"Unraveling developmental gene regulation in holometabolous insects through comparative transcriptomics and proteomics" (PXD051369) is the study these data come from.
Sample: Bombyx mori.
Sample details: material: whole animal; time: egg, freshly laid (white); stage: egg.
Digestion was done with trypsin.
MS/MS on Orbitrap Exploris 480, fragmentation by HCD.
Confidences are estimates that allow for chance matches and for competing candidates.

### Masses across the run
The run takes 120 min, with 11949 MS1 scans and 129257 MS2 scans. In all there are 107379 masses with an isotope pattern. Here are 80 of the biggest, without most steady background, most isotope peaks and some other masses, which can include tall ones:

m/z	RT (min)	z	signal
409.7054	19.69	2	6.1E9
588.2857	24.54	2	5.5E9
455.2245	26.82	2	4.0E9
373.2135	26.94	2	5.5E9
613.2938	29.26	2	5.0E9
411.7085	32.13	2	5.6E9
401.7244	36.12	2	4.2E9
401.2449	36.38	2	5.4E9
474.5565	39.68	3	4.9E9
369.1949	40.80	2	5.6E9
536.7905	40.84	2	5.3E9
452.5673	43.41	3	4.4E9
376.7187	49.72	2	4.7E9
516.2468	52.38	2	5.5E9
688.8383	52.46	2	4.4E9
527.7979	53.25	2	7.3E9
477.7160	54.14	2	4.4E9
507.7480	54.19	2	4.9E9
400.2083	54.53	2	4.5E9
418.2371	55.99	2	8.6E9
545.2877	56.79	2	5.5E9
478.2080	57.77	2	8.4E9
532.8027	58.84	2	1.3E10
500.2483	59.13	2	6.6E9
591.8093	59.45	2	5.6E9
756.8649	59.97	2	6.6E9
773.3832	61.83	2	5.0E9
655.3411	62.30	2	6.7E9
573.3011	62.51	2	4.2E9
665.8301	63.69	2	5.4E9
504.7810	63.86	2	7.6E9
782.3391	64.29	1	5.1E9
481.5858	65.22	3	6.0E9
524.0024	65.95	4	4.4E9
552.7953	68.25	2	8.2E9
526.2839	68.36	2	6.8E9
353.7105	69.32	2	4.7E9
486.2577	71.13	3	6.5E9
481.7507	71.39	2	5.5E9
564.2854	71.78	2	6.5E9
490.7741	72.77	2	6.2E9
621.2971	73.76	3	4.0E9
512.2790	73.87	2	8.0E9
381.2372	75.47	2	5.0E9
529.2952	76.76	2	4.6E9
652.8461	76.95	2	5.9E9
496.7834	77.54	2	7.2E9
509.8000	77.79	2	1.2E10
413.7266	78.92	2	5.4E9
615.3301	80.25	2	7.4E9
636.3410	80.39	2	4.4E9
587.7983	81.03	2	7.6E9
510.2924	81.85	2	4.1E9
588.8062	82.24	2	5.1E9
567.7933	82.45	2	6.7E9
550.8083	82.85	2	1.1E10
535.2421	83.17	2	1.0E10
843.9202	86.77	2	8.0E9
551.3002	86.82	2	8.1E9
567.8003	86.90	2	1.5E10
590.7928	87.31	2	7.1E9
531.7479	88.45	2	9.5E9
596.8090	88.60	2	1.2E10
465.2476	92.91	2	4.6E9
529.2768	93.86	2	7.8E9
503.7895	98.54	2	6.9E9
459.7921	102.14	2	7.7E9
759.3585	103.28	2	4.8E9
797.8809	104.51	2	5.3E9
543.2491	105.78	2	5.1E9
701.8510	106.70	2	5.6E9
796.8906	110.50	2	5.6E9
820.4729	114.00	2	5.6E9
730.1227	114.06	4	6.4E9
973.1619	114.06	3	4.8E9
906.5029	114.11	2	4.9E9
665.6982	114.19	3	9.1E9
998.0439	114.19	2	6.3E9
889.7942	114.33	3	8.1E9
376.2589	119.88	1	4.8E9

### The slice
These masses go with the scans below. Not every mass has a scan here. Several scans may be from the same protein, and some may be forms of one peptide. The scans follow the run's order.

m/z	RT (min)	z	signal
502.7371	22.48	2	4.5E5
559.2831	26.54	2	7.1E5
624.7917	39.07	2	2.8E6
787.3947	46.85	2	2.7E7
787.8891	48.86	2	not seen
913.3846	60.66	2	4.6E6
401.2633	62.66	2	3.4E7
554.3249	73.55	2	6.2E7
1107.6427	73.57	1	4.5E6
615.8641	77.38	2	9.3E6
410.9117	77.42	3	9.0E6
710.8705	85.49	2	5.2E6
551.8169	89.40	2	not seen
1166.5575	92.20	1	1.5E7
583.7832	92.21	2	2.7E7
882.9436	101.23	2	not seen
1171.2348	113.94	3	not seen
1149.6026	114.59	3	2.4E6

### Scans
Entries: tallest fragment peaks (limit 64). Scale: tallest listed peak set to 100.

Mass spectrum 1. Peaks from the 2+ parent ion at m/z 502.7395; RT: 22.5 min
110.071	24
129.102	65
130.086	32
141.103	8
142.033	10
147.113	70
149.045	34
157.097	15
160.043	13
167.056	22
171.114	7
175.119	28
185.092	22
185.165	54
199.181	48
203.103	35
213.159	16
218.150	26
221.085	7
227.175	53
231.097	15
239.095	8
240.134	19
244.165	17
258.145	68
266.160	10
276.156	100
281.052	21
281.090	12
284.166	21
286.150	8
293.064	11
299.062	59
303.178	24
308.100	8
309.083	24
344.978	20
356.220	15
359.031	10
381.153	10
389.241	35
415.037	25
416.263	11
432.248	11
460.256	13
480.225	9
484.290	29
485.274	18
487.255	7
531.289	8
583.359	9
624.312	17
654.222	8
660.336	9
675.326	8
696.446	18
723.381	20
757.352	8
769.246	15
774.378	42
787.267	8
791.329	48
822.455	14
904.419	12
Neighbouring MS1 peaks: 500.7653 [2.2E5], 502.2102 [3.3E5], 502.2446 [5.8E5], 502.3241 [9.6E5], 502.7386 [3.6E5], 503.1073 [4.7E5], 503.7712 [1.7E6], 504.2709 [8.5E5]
Fragment ions: y1 at 175.12 | y2 at 303.18 | y3 at 416.26 | y4 at 531.29 | y5 at 660.34 | y6 at 774.38 | b2 at 231.10 | y2-NH3 at 286.15 | y6-NH3 at 757.35 | a2 at 203.10
Peptide call: TENEDLQR, probability 90%

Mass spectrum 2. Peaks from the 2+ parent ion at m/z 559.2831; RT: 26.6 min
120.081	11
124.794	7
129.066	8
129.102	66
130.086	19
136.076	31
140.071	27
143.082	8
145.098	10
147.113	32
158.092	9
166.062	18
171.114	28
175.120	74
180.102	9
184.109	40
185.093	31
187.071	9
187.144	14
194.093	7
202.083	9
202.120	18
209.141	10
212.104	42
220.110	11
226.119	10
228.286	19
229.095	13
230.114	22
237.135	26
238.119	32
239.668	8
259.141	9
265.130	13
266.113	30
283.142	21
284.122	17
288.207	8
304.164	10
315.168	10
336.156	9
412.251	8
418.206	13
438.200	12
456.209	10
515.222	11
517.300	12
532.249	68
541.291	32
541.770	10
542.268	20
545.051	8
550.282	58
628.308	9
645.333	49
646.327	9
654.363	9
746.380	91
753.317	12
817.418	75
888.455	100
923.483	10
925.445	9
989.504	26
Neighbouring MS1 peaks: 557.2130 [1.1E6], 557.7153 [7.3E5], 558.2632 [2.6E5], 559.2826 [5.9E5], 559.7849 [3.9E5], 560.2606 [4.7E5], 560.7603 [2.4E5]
Fragment ions: y1 at 175.12 | y2 at 304.16 | y3 at 418.21 | y4 at 532.25 | y5 at 645.33 | y6 at 746.38 | y7 at 817.42 | y8 at 888.46 | y9 at 989.50 | b2 at 230.11 | y1-NH3 at 158.09 | y4-NH3 at 515.22 | y5-NH3 at 628.31 | b2-H2O at 212.10 | b3-H2O at 283.14 | b3-NH3 at 284.12 | b5-NH3 at 456.21 | b9-H2O at 925.45 | a2 at 202.12 | parent-H2O++ at 550.28 | internal-AA at 143.08 | internal-NN at 229.10
Peptide call: QTAATLNNER, probability 99%

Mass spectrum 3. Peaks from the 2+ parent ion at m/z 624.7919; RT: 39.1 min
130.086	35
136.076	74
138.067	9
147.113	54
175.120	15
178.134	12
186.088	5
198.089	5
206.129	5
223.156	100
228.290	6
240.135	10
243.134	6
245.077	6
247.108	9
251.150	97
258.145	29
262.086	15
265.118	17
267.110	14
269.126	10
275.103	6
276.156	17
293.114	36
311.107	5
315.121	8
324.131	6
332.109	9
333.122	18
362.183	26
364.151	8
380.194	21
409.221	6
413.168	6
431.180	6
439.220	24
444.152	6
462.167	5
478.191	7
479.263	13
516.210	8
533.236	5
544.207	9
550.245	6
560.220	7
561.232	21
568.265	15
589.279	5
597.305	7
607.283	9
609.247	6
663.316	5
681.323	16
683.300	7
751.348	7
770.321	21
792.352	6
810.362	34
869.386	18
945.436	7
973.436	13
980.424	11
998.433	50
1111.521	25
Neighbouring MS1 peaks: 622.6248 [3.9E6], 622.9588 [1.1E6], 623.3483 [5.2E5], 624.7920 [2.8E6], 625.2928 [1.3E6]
Fragment ions: y1 at 147.11 | y2 at 276.16 | y3 at 439.22 | y4 at 568.27 | y5 at 683.30 | y6 at 770.32 | y7 at 869.39 | y8 at 998.43 | y9 at 1111.52 | b2 at 251.15 | b3 at 380.19 | b4 at 479.26 | b6 at 681.32 | b7 at 810.36 | b8 at 973.44 | y1-NH3 at 130.09 | y2-H2O at 258.15 | y4-H2O at 550.25 | y8-H2O at 980.42 | b3-H2O at 362.18 | b6-H2O at 663.32 | b7-H2O at 792.35 | a2 at 223.16 | a8 at 945.44 | internal-LE at 243.13 | internal-DE at 245.08 | internal-EY-CO at 265.12 | internal-EY-H2O at 275.10 | internal-EY at 293.11 | internal-SDE at 332.11 | internal-EVSD at 431.18 | Y immonium at 136.08
Peptide call: HLEVSDEYEK, probability 99%

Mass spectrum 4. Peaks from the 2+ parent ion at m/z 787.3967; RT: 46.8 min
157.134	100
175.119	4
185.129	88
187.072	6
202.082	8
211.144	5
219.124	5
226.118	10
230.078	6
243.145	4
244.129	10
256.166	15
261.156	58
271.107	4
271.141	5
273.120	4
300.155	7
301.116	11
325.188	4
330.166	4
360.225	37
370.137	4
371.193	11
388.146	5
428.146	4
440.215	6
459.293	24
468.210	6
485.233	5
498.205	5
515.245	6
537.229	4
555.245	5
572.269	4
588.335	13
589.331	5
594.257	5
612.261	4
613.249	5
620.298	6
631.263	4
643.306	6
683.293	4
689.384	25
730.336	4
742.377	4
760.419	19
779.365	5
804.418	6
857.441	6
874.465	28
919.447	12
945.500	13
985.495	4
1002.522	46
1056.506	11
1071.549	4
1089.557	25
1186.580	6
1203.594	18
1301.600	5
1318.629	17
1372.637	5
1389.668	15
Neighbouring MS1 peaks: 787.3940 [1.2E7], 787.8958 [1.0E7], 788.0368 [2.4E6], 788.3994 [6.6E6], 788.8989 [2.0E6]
Fragment ions: y2 at 261.16 | y3 at 360.23 | y4 at 459.29 | y5 at 588.34 | y6 at 689.38 | y7 at 760.42 | y8 at 874.47 | y9 at 945.50 | y10 at 1002.52 | y11 at 1089.56 | y12 at 1203.59 | y13 at 1318.63 | y14 at 1389.67 | b2 at 185.13 | b3 at 256.17 | b4 at 371.19 | b5 at 485.23 | b6 at 572.27 | y2-H2O at 243.15 | y2-NH3 at 244.13 | y8-NH3 at 857.44 | y10-NH3 at 985.50 | y11-H2O at 1071.55 | y12-NH3 at 1186.58 | y13-NH3 at 1301.60 | y14-NH3 at 1372.64 | b5-NH3 at 468.21 | b6-NH3 at 555.25 | b7-NH3 at 612.26 | b8-NH3 at 683.29 | a2 at 157.13 | internal-AD at 187.07 | internal-NS at 202.08 | internal-DN at 230.08 | internal-LAD at 300.16 | internal-ADN at 301.12 | internal-TEV at 330.17 | internal-ADNS at 388.15
Peptide call: ALADNSGANATEVVNK, probability 99%

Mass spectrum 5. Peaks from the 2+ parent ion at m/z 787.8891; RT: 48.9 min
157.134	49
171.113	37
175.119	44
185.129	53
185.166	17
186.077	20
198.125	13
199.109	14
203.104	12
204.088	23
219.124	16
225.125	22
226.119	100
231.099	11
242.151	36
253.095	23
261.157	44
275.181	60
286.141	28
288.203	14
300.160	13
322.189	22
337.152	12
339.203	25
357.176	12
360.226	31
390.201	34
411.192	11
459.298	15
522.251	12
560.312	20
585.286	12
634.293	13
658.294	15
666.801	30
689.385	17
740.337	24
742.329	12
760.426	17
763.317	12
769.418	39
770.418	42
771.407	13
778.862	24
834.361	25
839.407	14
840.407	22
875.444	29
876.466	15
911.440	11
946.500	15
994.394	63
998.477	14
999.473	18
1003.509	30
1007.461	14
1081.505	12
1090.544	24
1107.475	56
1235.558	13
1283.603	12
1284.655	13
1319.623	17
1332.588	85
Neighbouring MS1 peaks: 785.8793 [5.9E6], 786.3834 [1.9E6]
Compared with scan 4, the neutral mass is about 0.98 Da heavier. The peaks in common include that scan's b2, y2, y3, y4, y6 and y7. Shifted by that mass: scan 4's y8 to 875.44, y9 to 946.50, y10 to 1003.51, y11 to 1090.54, y13 to 1319.62.
Fragment ions: y2 at 261.16 | y3 at 360.23 | y4 at 459.30 | y6 at 689.39 | y7 at 760.43 | y8 at 875.44 | y9 at 946.50 | y10 at 1003.51 | y11 at 1090.54 | y13 at 1319.62 | b2 at 185.13 | a2 at 157.13
Peptide call: ALADNSGAN(+0.98)ATEVVNK, probability 99%

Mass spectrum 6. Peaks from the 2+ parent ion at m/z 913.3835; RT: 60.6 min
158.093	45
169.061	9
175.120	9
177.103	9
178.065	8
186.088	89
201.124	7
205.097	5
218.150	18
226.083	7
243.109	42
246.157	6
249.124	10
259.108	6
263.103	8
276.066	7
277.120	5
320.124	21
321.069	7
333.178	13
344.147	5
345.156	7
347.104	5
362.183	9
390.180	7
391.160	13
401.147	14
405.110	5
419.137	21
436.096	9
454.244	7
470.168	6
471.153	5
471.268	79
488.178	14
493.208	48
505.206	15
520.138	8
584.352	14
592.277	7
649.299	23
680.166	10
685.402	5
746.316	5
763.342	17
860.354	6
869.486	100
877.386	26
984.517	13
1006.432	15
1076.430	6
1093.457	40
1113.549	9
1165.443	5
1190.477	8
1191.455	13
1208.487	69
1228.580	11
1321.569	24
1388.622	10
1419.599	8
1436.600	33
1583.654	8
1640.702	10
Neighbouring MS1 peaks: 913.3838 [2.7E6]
Fragment ions: y2 at 218.15 | y3 at 333.18 | y4 at 493.21 | y5 at 592.28 | y6 at 649.30 | y7 at 763.34 | y8 at 877.39 | y9 at 1006.43 | y10 at 1093.46 | y11 at 1208.49 | y12 at 1321.57 | y13 at 1436.60 | y14 at 1583.65 | y15 at 1640.70 | b2 at 186.09 | b3 at 243.11 | b4 at 390.18 | b5 at 505.21 | y2-NH3 at 201.12 | y7-NH3 at 746.32 | y8-NH3 at 860.35 | y10-NH3 at 1076.43 | y11-H2O at 1190.48 | y11-NH3 at 1191.46 | b2-NH3 at 169.06 | b3-NH3 at 226.08 | b5-NH3 at 488.18 | a2 at 158.09 | a4 at 362.18 | internal-GF-CO at 177.10 | internal-GF at 205.10 | internal-FD at 263.10 | internal-C(+57.02)D at 276.07 | internal-GFD at 320.12 | internal-DID at 344.15 | internal-C(+57.02)DA at 347.10 | internal-AGFD at 391.16
Peptide call: NAGFDIDSENNGVC(+57.02)DAK, probability 99%

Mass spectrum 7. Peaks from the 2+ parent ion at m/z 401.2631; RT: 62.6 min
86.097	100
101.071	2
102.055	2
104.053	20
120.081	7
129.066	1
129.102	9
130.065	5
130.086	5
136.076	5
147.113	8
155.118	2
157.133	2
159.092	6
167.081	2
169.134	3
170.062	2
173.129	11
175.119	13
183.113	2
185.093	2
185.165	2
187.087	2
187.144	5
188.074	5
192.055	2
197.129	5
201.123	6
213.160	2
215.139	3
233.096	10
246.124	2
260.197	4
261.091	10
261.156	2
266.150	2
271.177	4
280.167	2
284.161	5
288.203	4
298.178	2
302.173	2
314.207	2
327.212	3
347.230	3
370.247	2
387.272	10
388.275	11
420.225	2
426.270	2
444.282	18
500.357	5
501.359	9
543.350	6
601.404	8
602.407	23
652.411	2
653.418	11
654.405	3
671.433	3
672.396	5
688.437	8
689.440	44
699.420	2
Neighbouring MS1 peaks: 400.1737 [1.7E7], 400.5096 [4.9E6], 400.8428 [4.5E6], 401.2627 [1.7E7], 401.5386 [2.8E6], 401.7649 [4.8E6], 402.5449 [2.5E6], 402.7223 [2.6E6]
Fragment ions: y1 at 175.12 | y2 at 288.20 | y3 at 387.27 | y4 at 500.36 | y5 at 601.40 | y6 at 688.44 | b2 at 201.12 | b3 at 302.17 | y2-NH3 at 271.18 | y3-NH3 at 370.25 | b2-H2O at 183.11 | b3-H2O at 284.16 | a2 at 173.13 | internal-TIV at 314.21 | L/I immonium at 86.10
Peptide call: ISTIVIR, probability 99%

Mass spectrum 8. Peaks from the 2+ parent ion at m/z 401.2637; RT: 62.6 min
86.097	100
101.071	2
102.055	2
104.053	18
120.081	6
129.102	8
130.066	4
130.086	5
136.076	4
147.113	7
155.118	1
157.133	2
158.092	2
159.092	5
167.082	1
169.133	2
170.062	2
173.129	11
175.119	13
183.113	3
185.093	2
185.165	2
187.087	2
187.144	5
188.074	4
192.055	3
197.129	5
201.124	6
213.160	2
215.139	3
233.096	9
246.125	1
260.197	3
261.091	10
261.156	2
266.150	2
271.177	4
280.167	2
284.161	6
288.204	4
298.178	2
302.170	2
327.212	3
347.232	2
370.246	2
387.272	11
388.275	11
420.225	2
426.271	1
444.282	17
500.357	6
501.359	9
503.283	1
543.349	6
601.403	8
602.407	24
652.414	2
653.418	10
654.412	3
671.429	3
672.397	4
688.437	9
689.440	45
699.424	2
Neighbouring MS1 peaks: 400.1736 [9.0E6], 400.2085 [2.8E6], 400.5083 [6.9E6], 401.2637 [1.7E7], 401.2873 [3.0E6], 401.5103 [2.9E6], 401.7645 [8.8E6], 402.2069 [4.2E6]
Same precursor as scan 7 and at about the same time. The peaks in common include scan 7's b2, b3, y1, y2, y3, y4, y5 and y6.
Fragment ions: y1 at 175.12 | y2 at 288.20 | y3 at 387.27 | y4 at 500.36 | y5 at 601.40 | y6 at 688.44 | b2 at 201.12 | b3 at 302.17 | y1-NH3 at 158.09 | y2-NH3 at 271.18 | y3-NH3 at 370.25 | b2-H2O at 183.11 | b3-H2O at 284.16 | a2 at 173.13 | internal-IV-CO at 185.17 | internal-TI-CO at 187.14 | internal-TI-H2O at 197.13 | internal-IV at 213.16 | internal-TI at 215.14 | L/I immonium at 86.10
Peptide call: ISTIVIR, probability 99%

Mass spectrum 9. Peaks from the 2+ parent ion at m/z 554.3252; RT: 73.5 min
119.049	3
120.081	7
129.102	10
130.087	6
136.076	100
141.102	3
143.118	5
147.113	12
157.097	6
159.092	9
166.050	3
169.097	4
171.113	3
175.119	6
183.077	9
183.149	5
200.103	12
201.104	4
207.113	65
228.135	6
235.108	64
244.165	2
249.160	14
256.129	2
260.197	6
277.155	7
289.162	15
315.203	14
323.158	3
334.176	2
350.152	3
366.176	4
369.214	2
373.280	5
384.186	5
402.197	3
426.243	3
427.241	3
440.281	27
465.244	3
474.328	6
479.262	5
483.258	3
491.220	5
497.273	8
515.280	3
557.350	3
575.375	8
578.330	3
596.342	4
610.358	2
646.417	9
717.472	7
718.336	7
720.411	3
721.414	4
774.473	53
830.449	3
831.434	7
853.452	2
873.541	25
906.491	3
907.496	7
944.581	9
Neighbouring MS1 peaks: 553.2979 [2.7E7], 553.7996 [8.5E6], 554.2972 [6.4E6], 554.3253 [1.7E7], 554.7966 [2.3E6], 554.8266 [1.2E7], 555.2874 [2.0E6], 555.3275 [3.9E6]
Fragment ions: y1 at 147.11 | y2 at 260.20 | y3 at 373.28 | y4 at 474.33 | y5 at 575.38 | y6 at 646.42 | y8 at 774.47 | y9 at 873.54 | y10 at 944.58 | b2 at 235.11 | b3 at 334.18 | y1-H2O at 129.10 | y1-NH3 at 130.09 | b9-H2O at 830.45 | a2 at 207.11 | internal-AV-CO at 143.12 | internal-VG at 157.10 | internal-AV at 171.11 | internal-GAA at 200.10 | internal-AVG at 228.14 | Y immonium at 136.08
Peptide call: YAVGAATTILK, probability 99%

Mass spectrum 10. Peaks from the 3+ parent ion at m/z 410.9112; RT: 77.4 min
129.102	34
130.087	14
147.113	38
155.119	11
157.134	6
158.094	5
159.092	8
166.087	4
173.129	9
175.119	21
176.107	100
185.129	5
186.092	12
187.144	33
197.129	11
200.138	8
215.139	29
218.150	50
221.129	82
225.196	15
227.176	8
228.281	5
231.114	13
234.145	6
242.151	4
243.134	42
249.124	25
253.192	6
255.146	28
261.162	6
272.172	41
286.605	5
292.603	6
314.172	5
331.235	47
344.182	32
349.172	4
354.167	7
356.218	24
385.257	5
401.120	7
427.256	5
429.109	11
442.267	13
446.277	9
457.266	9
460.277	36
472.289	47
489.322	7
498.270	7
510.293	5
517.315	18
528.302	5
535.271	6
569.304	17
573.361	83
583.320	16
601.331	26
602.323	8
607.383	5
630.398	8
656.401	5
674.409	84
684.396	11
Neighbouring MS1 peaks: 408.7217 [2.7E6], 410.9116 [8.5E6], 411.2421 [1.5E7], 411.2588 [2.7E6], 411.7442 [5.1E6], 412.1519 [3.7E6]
Fragment ions: y1 at 175.12 | y2 at 272.17 | y3 at 385.26 | y4 at 472.29 | y5 at 601.33 | b4 at 446.28 | b5 at 517.32 | b6 at 630.40 | y1-NH3 at 158.09 | y2-NH3 at 255.15 | y5-H2O at 583.32 | a5 at 489.32
Peptide call: KFAVALESIPR, probability 99%

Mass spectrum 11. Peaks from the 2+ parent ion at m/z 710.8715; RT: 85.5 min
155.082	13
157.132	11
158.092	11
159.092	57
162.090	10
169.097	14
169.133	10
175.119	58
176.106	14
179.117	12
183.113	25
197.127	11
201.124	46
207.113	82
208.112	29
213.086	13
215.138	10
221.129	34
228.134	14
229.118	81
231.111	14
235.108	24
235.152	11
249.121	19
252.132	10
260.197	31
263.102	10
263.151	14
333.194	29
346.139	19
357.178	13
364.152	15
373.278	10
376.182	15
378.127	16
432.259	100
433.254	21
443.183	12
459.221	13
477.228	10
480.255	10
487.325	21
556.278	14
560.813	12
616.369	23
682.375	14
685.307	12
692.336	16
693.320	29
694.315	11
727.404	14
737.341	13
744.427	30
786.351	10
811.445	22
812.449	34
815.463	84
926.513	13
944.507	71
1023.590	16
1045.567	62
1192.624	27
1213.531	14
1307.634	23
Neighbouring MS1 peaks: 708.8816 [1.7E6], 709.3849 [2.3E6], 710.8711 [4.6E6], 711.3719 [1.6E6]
Fragment ions: y2 at 260.20 | y3 at 373.28 | y4 at 487.33 | y5 at 616.37 | y6 at 744.43 | y7 at 815.46 | y8 at 944.51 | y10 at 1192.62 | b2 at 229.12 | y6-NH3 at 727.40 | b4-H2O at 459.22 | a2 at 201.12 | internal-DFT-H2O at 346.14 | internal-ENI at 357.18 | internal-DFT at 364.15
Peptide call: LDFTEAQENIIK, probability 99%

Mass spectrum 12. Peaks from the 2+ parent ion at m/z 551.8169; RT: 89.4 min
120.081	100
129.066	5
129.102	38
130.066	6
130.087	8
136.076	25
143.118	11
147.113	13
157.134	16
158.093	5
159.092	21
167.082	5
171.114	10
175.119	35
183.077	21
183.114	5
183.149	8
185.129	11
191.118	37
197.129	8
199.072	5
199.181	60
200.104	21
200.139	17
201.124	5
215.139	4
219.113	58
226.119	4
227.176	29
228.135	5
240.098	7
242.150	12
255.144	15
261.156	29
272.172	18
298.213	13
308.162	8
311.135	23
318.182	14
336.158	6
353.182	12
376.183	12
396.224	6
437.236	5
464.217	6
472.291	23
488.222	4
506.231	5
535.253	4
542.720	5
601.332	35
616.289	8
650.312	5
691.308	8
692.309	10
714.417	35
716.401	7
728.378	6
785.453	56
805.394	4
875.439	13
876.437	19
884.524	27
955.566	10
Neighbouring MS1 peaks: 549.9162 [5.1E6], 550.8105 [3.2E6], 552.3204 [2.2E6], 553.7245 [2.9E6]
Compared with scan 10, this peptide measures about 128.09 Da lighter. Shared peaks include scan 10's y1, y2, y4 and y5. Moved by the same mass: scan 10's b4 to 318.18 (b3 here).
Fragment ions: y1 at 175.12 | y2 at 272.17 | y4 at 472.29 | y5 at 601.33 | y6 at 714.42 | y7 at 785.45 | y8 at 884.52 | y9 at 955.57 | b2 at 219.11 | b3 at 318.18 | y1-NH3 at 158.09 | y2-NH3 at 255.14 | a2 at 191.12 | internal-AV-CO at 143.12 | internal-AL-CO at 157.13 | internal-AV at 171.11 | internal-SI-H2O at 183.11 | internal-AL at 185.13 | internal-SI at 201.12 | internal-AVA at 242.15 | F immonium at 120.08
Peptide call: FAVALESIPR, probability 99%

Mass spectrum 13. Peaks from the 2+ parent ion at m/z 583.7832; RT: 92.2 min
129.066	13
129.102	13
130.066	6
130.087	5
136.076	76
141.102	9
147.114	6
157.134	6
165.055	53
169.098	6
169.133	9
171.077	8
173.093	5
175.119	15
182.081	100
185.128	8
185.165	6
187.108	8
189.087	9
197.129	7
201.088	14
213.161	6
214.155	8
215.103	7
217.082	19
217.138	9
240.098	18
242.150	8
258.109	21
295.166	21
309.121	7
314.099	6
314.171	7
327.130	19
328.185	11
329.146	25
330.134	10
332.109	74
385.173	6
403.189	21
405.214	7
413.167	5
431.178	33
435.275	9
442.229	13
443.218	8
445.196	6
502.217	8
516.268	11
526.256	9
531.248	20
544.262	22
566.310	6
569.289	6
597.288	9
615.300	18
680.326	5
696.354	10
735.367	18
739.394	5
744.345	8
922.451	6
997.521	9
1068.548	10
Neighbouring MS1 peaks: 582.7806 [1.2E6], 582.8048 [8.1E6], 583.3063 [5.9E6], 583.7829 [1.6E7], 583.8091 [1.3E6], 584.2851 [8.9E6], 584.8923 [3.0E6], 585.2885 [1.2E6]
Fragment ions: y1 at 182.08 | y2 at 295.17 | b2 at 217.08 | b3 at 332.11 | b4 at 431.18 | b5 at 544.26 | b6 at 615.30 | b7 at 744.35 | y3-H2O at 405.21 | b3-H2O at 314.10 | b4-H2O at 413.17 | b5-H2O at 526.26 | b6-H2O at 597.29 | a2 at 189.09 | a5 at 516.27 | internal-LA-CO at 157.13 | internal-AE-CO at 173.09 | internal-LA at 185.13 | internal-VL-CO at 185.17 | internal-DV-CO at 187.11 | internal-AE at 201.09 | internal-VL at 213.16 | internal-QL-CO at 214.16 | internal-DV at 215.10 | internal-EQ-H2O at 240.10 | internal-QL at 242.15 | internal-EQ at 258.11 | internal-LAE at 314.17 | internal-DVL at 328.19 | internal-AEQ at 329.15 | internal-LAEQ at 442.23 | internal-DDVL at 443.22 | Y immonium at 136.08
Peptide call: TDDVLAEQLY, probability 99%

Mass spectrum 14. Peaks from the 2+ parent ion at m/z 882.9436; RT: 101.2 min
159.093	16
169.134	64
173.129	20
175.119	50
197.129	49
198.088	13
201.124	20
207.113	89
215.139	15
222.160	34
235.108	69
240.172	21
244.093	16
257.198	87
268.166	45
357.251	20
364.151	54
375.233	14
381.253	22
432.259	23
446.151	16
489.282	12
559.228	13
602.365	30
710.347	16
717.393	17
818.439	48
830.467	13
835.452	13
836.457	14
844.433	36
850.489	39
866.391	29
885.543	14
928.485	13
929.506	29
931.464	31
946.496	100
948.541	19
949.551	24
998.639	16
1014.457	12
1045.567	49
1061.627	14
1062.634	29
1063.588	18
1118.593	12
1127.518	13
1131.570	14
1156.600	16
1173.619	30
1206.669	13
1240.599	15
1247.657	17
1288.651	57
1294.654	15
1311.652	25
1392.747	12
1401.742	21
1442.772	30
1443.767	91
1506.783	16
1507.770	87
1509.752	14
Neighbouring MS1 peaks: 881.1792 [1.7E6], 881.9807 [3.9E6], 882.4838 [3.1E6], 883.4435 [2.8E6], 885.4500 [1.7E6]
Fragment ions: y1 at 175.12 | y3 at 375.23 | y4 at 489.28 | y5 at 602.37 | y6 at 717.39 | y7 at 818.44 | y8 at 946.50 | y9 at 1045.57 | y10 at 1173.62 | y11 at 1288.65 | y12 at 1401.74 | b2 at 235.11 | b3 at 364.15 | y8-H2O at 928.49 | y10-NH3 at 1156.60 | a2 at 207.11
Peptide call: SFELDQVQTDLNSLR, probability 99%

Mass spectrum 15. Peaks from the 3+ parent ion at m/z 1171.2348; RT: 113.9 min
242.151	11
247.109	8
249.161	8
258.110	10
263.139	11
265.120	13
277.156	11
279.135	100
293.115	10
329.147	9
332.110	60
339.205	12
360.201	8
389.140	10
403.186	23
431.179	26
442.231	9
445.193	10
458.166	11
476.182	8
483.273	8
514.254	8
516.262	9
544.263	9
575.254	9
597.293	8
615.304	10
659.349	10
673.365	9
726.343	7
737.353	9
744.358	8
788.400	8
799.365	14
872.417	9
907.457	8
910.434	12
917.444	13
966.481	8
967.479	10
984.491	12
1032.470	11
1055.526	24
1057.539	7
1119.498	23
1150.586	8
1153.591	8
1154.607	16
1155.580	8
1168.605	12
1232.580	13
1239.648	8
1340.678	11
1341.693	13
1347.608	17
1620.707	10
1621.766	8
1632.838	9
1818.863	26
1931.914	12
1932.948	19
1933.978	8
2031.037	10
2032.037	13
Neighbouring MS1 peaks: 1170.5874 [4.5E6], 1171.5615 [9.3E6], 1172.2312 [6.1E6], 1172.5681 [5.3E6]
Fragment ions: y6 at 799.37 | y7 at 984.49 | y8 at 1055.53 | y9 at 1168.61 | y10 at 1239.65 | y11 at 1340.68 | y15 at 1818.86 | y16 at 1931.91 | y16++ at 966.48 | y17 at 2031.04 | b3 at 332.11 | b4 at 431.18 | b5 at 544.26 | b6 at 615.30 | y9-H2O at 1150.59 | y14-H2O++ at 872.42 | b6-H2O at 597.29 | b7-H2O at 726.34 | b9-H2O at 967.48 | a4 at 403.19 | internal-AEQ at 329.15 | internal-LAEQ at 442.23 | y11 M+1 at 1341.69 | y17 M+1 at 2032.04
Peptide call: TDDVLAEQLYM(+15.99)SVVIGEYETAIAK(+57.02)C(+57.02)SEYLK, probability 40%

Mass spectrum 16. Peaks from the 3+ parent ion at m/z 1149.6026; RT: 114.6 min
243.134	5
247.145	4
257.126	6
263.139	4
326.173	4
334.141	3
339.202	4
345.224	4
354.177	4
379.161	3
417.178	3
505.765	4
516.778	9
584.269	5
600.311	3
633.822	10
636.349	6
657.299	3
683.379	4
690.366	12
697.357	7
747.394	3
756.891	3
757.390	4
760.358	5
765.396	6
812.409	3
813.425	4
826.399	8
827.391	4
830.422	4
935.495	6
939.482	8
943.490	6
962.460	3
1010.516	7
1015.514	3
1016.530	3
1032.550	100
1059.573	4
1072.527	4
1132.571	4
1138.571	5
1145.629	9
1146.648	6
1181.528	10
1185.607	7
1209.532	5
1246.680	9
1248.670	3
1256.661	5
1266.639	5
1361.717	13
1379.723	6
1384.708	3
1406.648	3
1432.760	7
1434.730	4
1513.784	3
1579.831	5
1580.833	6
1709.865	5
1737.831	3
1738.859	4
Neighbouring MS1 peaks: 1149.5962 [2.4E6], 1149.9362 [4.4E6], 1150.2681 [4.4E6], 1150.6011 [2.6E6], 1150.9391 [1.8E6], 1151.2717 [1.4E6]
Fragment ions: y3 at 345.22 | y5 at 636.35 | y6 at 765.40 | y8 at 935.50 | y9 at 1032.55 | y9++ at 516.78 | y10 at 1145.63 | y11 at 1246.68 | y12 at 1361.72 | y13 at 1432.76 | y14 at 1579.83 | b2 at 247.15 | b7 at 600.31 | b10 at 943.49 | b11 at 1072.53 | b12 at 1185.61 | b13 at 1256.66 | b14 at 1384.71 | y9-NH3 at 1015.51 | b9-H2O at 812.41 | internal-EI at 243.13 | internal-QQ at 257.13 | internal-FAD at 334.14 | internal-PGAGA at 354.18 | y14 M+1 at 1580.83
Peptide call: FVPGAGATEIELAQQLLEFADTLPGLEQYAVR, probability 99%

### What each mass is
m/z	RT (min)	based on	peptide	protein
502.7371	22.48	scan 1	TENEDLQR	Kinesin-like protein 14A (A1E130)
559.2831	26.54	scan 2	QTAATLNNER	Kinesin-like protein 14A (A1E130)
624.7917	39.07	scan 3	HLEVSDEYEK	Kinesin-like protein 14A (A1E130)
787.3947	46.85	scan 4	ALADNSGANATEVVNK	T-complex protein 1 subunit theta (A1YM11)
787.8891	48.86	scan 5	ALADNSGAN(+0.98)ATEVVNK	T-complex protein 1 subunit theta (A1YM11)
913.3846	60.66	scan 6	NAGFDIDSENNGVC(+57.02)DAK	T-complex protein 1 subunit theta (A1YM11)
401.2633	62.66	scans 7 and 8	ISTIVIR	T-complex protein 1 subunit theta (A1YM11)
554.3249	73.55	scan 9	YAVGAATTILK	T-complex protein 1 subunit theta (A1YM11)
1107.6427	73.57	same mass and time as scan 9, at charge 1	YAVGAATTILK	T-complex protein 1 subunit theta (A1YM11)
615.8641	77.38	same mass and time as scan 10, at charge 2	KFAVALESIPR	T-complex protein 1 subunit theta (A1YM11)
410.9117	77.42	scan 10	KFAVALESIPR	T-complex protein 1 subunit theta (A1YM11)
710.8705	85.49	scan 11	LDFTEAQENIIK	Kinesin-like protein 14A (A1E130)
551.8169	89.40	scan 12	FAVALESIPR	T-complex protein 1 subunit theta (A1YM11)
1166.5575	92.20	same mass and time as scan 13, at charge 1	TDDVLAEQLY	Low molecular mass lipoprotein PBMHP-6 (P09334)
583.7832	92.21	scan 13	TDDVLAEQLY	Low molecular mass lipoprotein PBMHP-6 (P09334)
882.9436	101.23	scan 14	SFELDQVQTDLNSLR	Kinesin-like protein 14A (A1E130)
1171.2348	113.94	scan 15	TDDVLAEQLYM(+15.99)SVVIGEYETAIAK(+57.02)C(+57.02)SEYLK (only a guess)	Low molecular mass lipoprotein PBMHP-6 (P09334), if the peptide is right
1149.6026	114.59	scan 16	FVPGAGATEIELAQQLLEFADTLPGLEQYAVR	T-complex protein 1 subunit theta (A1YM11)

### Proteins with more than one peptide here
- Scans 1, 2, 3, 11 and 14: 5 peptides of Kinesin-like protein 14A (100145908, A1E130). These scans cover residues 120-129, 167-174, 190-204, 236-247 and 476-485 of its 620 residues.
- Scans 4, 5, 6, 7, 8, 9, 10, 12 and 16: 7 peptides of T-complex protein 1 subunit theta (791084, A1YM11). These scans cover residues 372-378, 408-466, 477-493 and 510-520 of its 545 residues.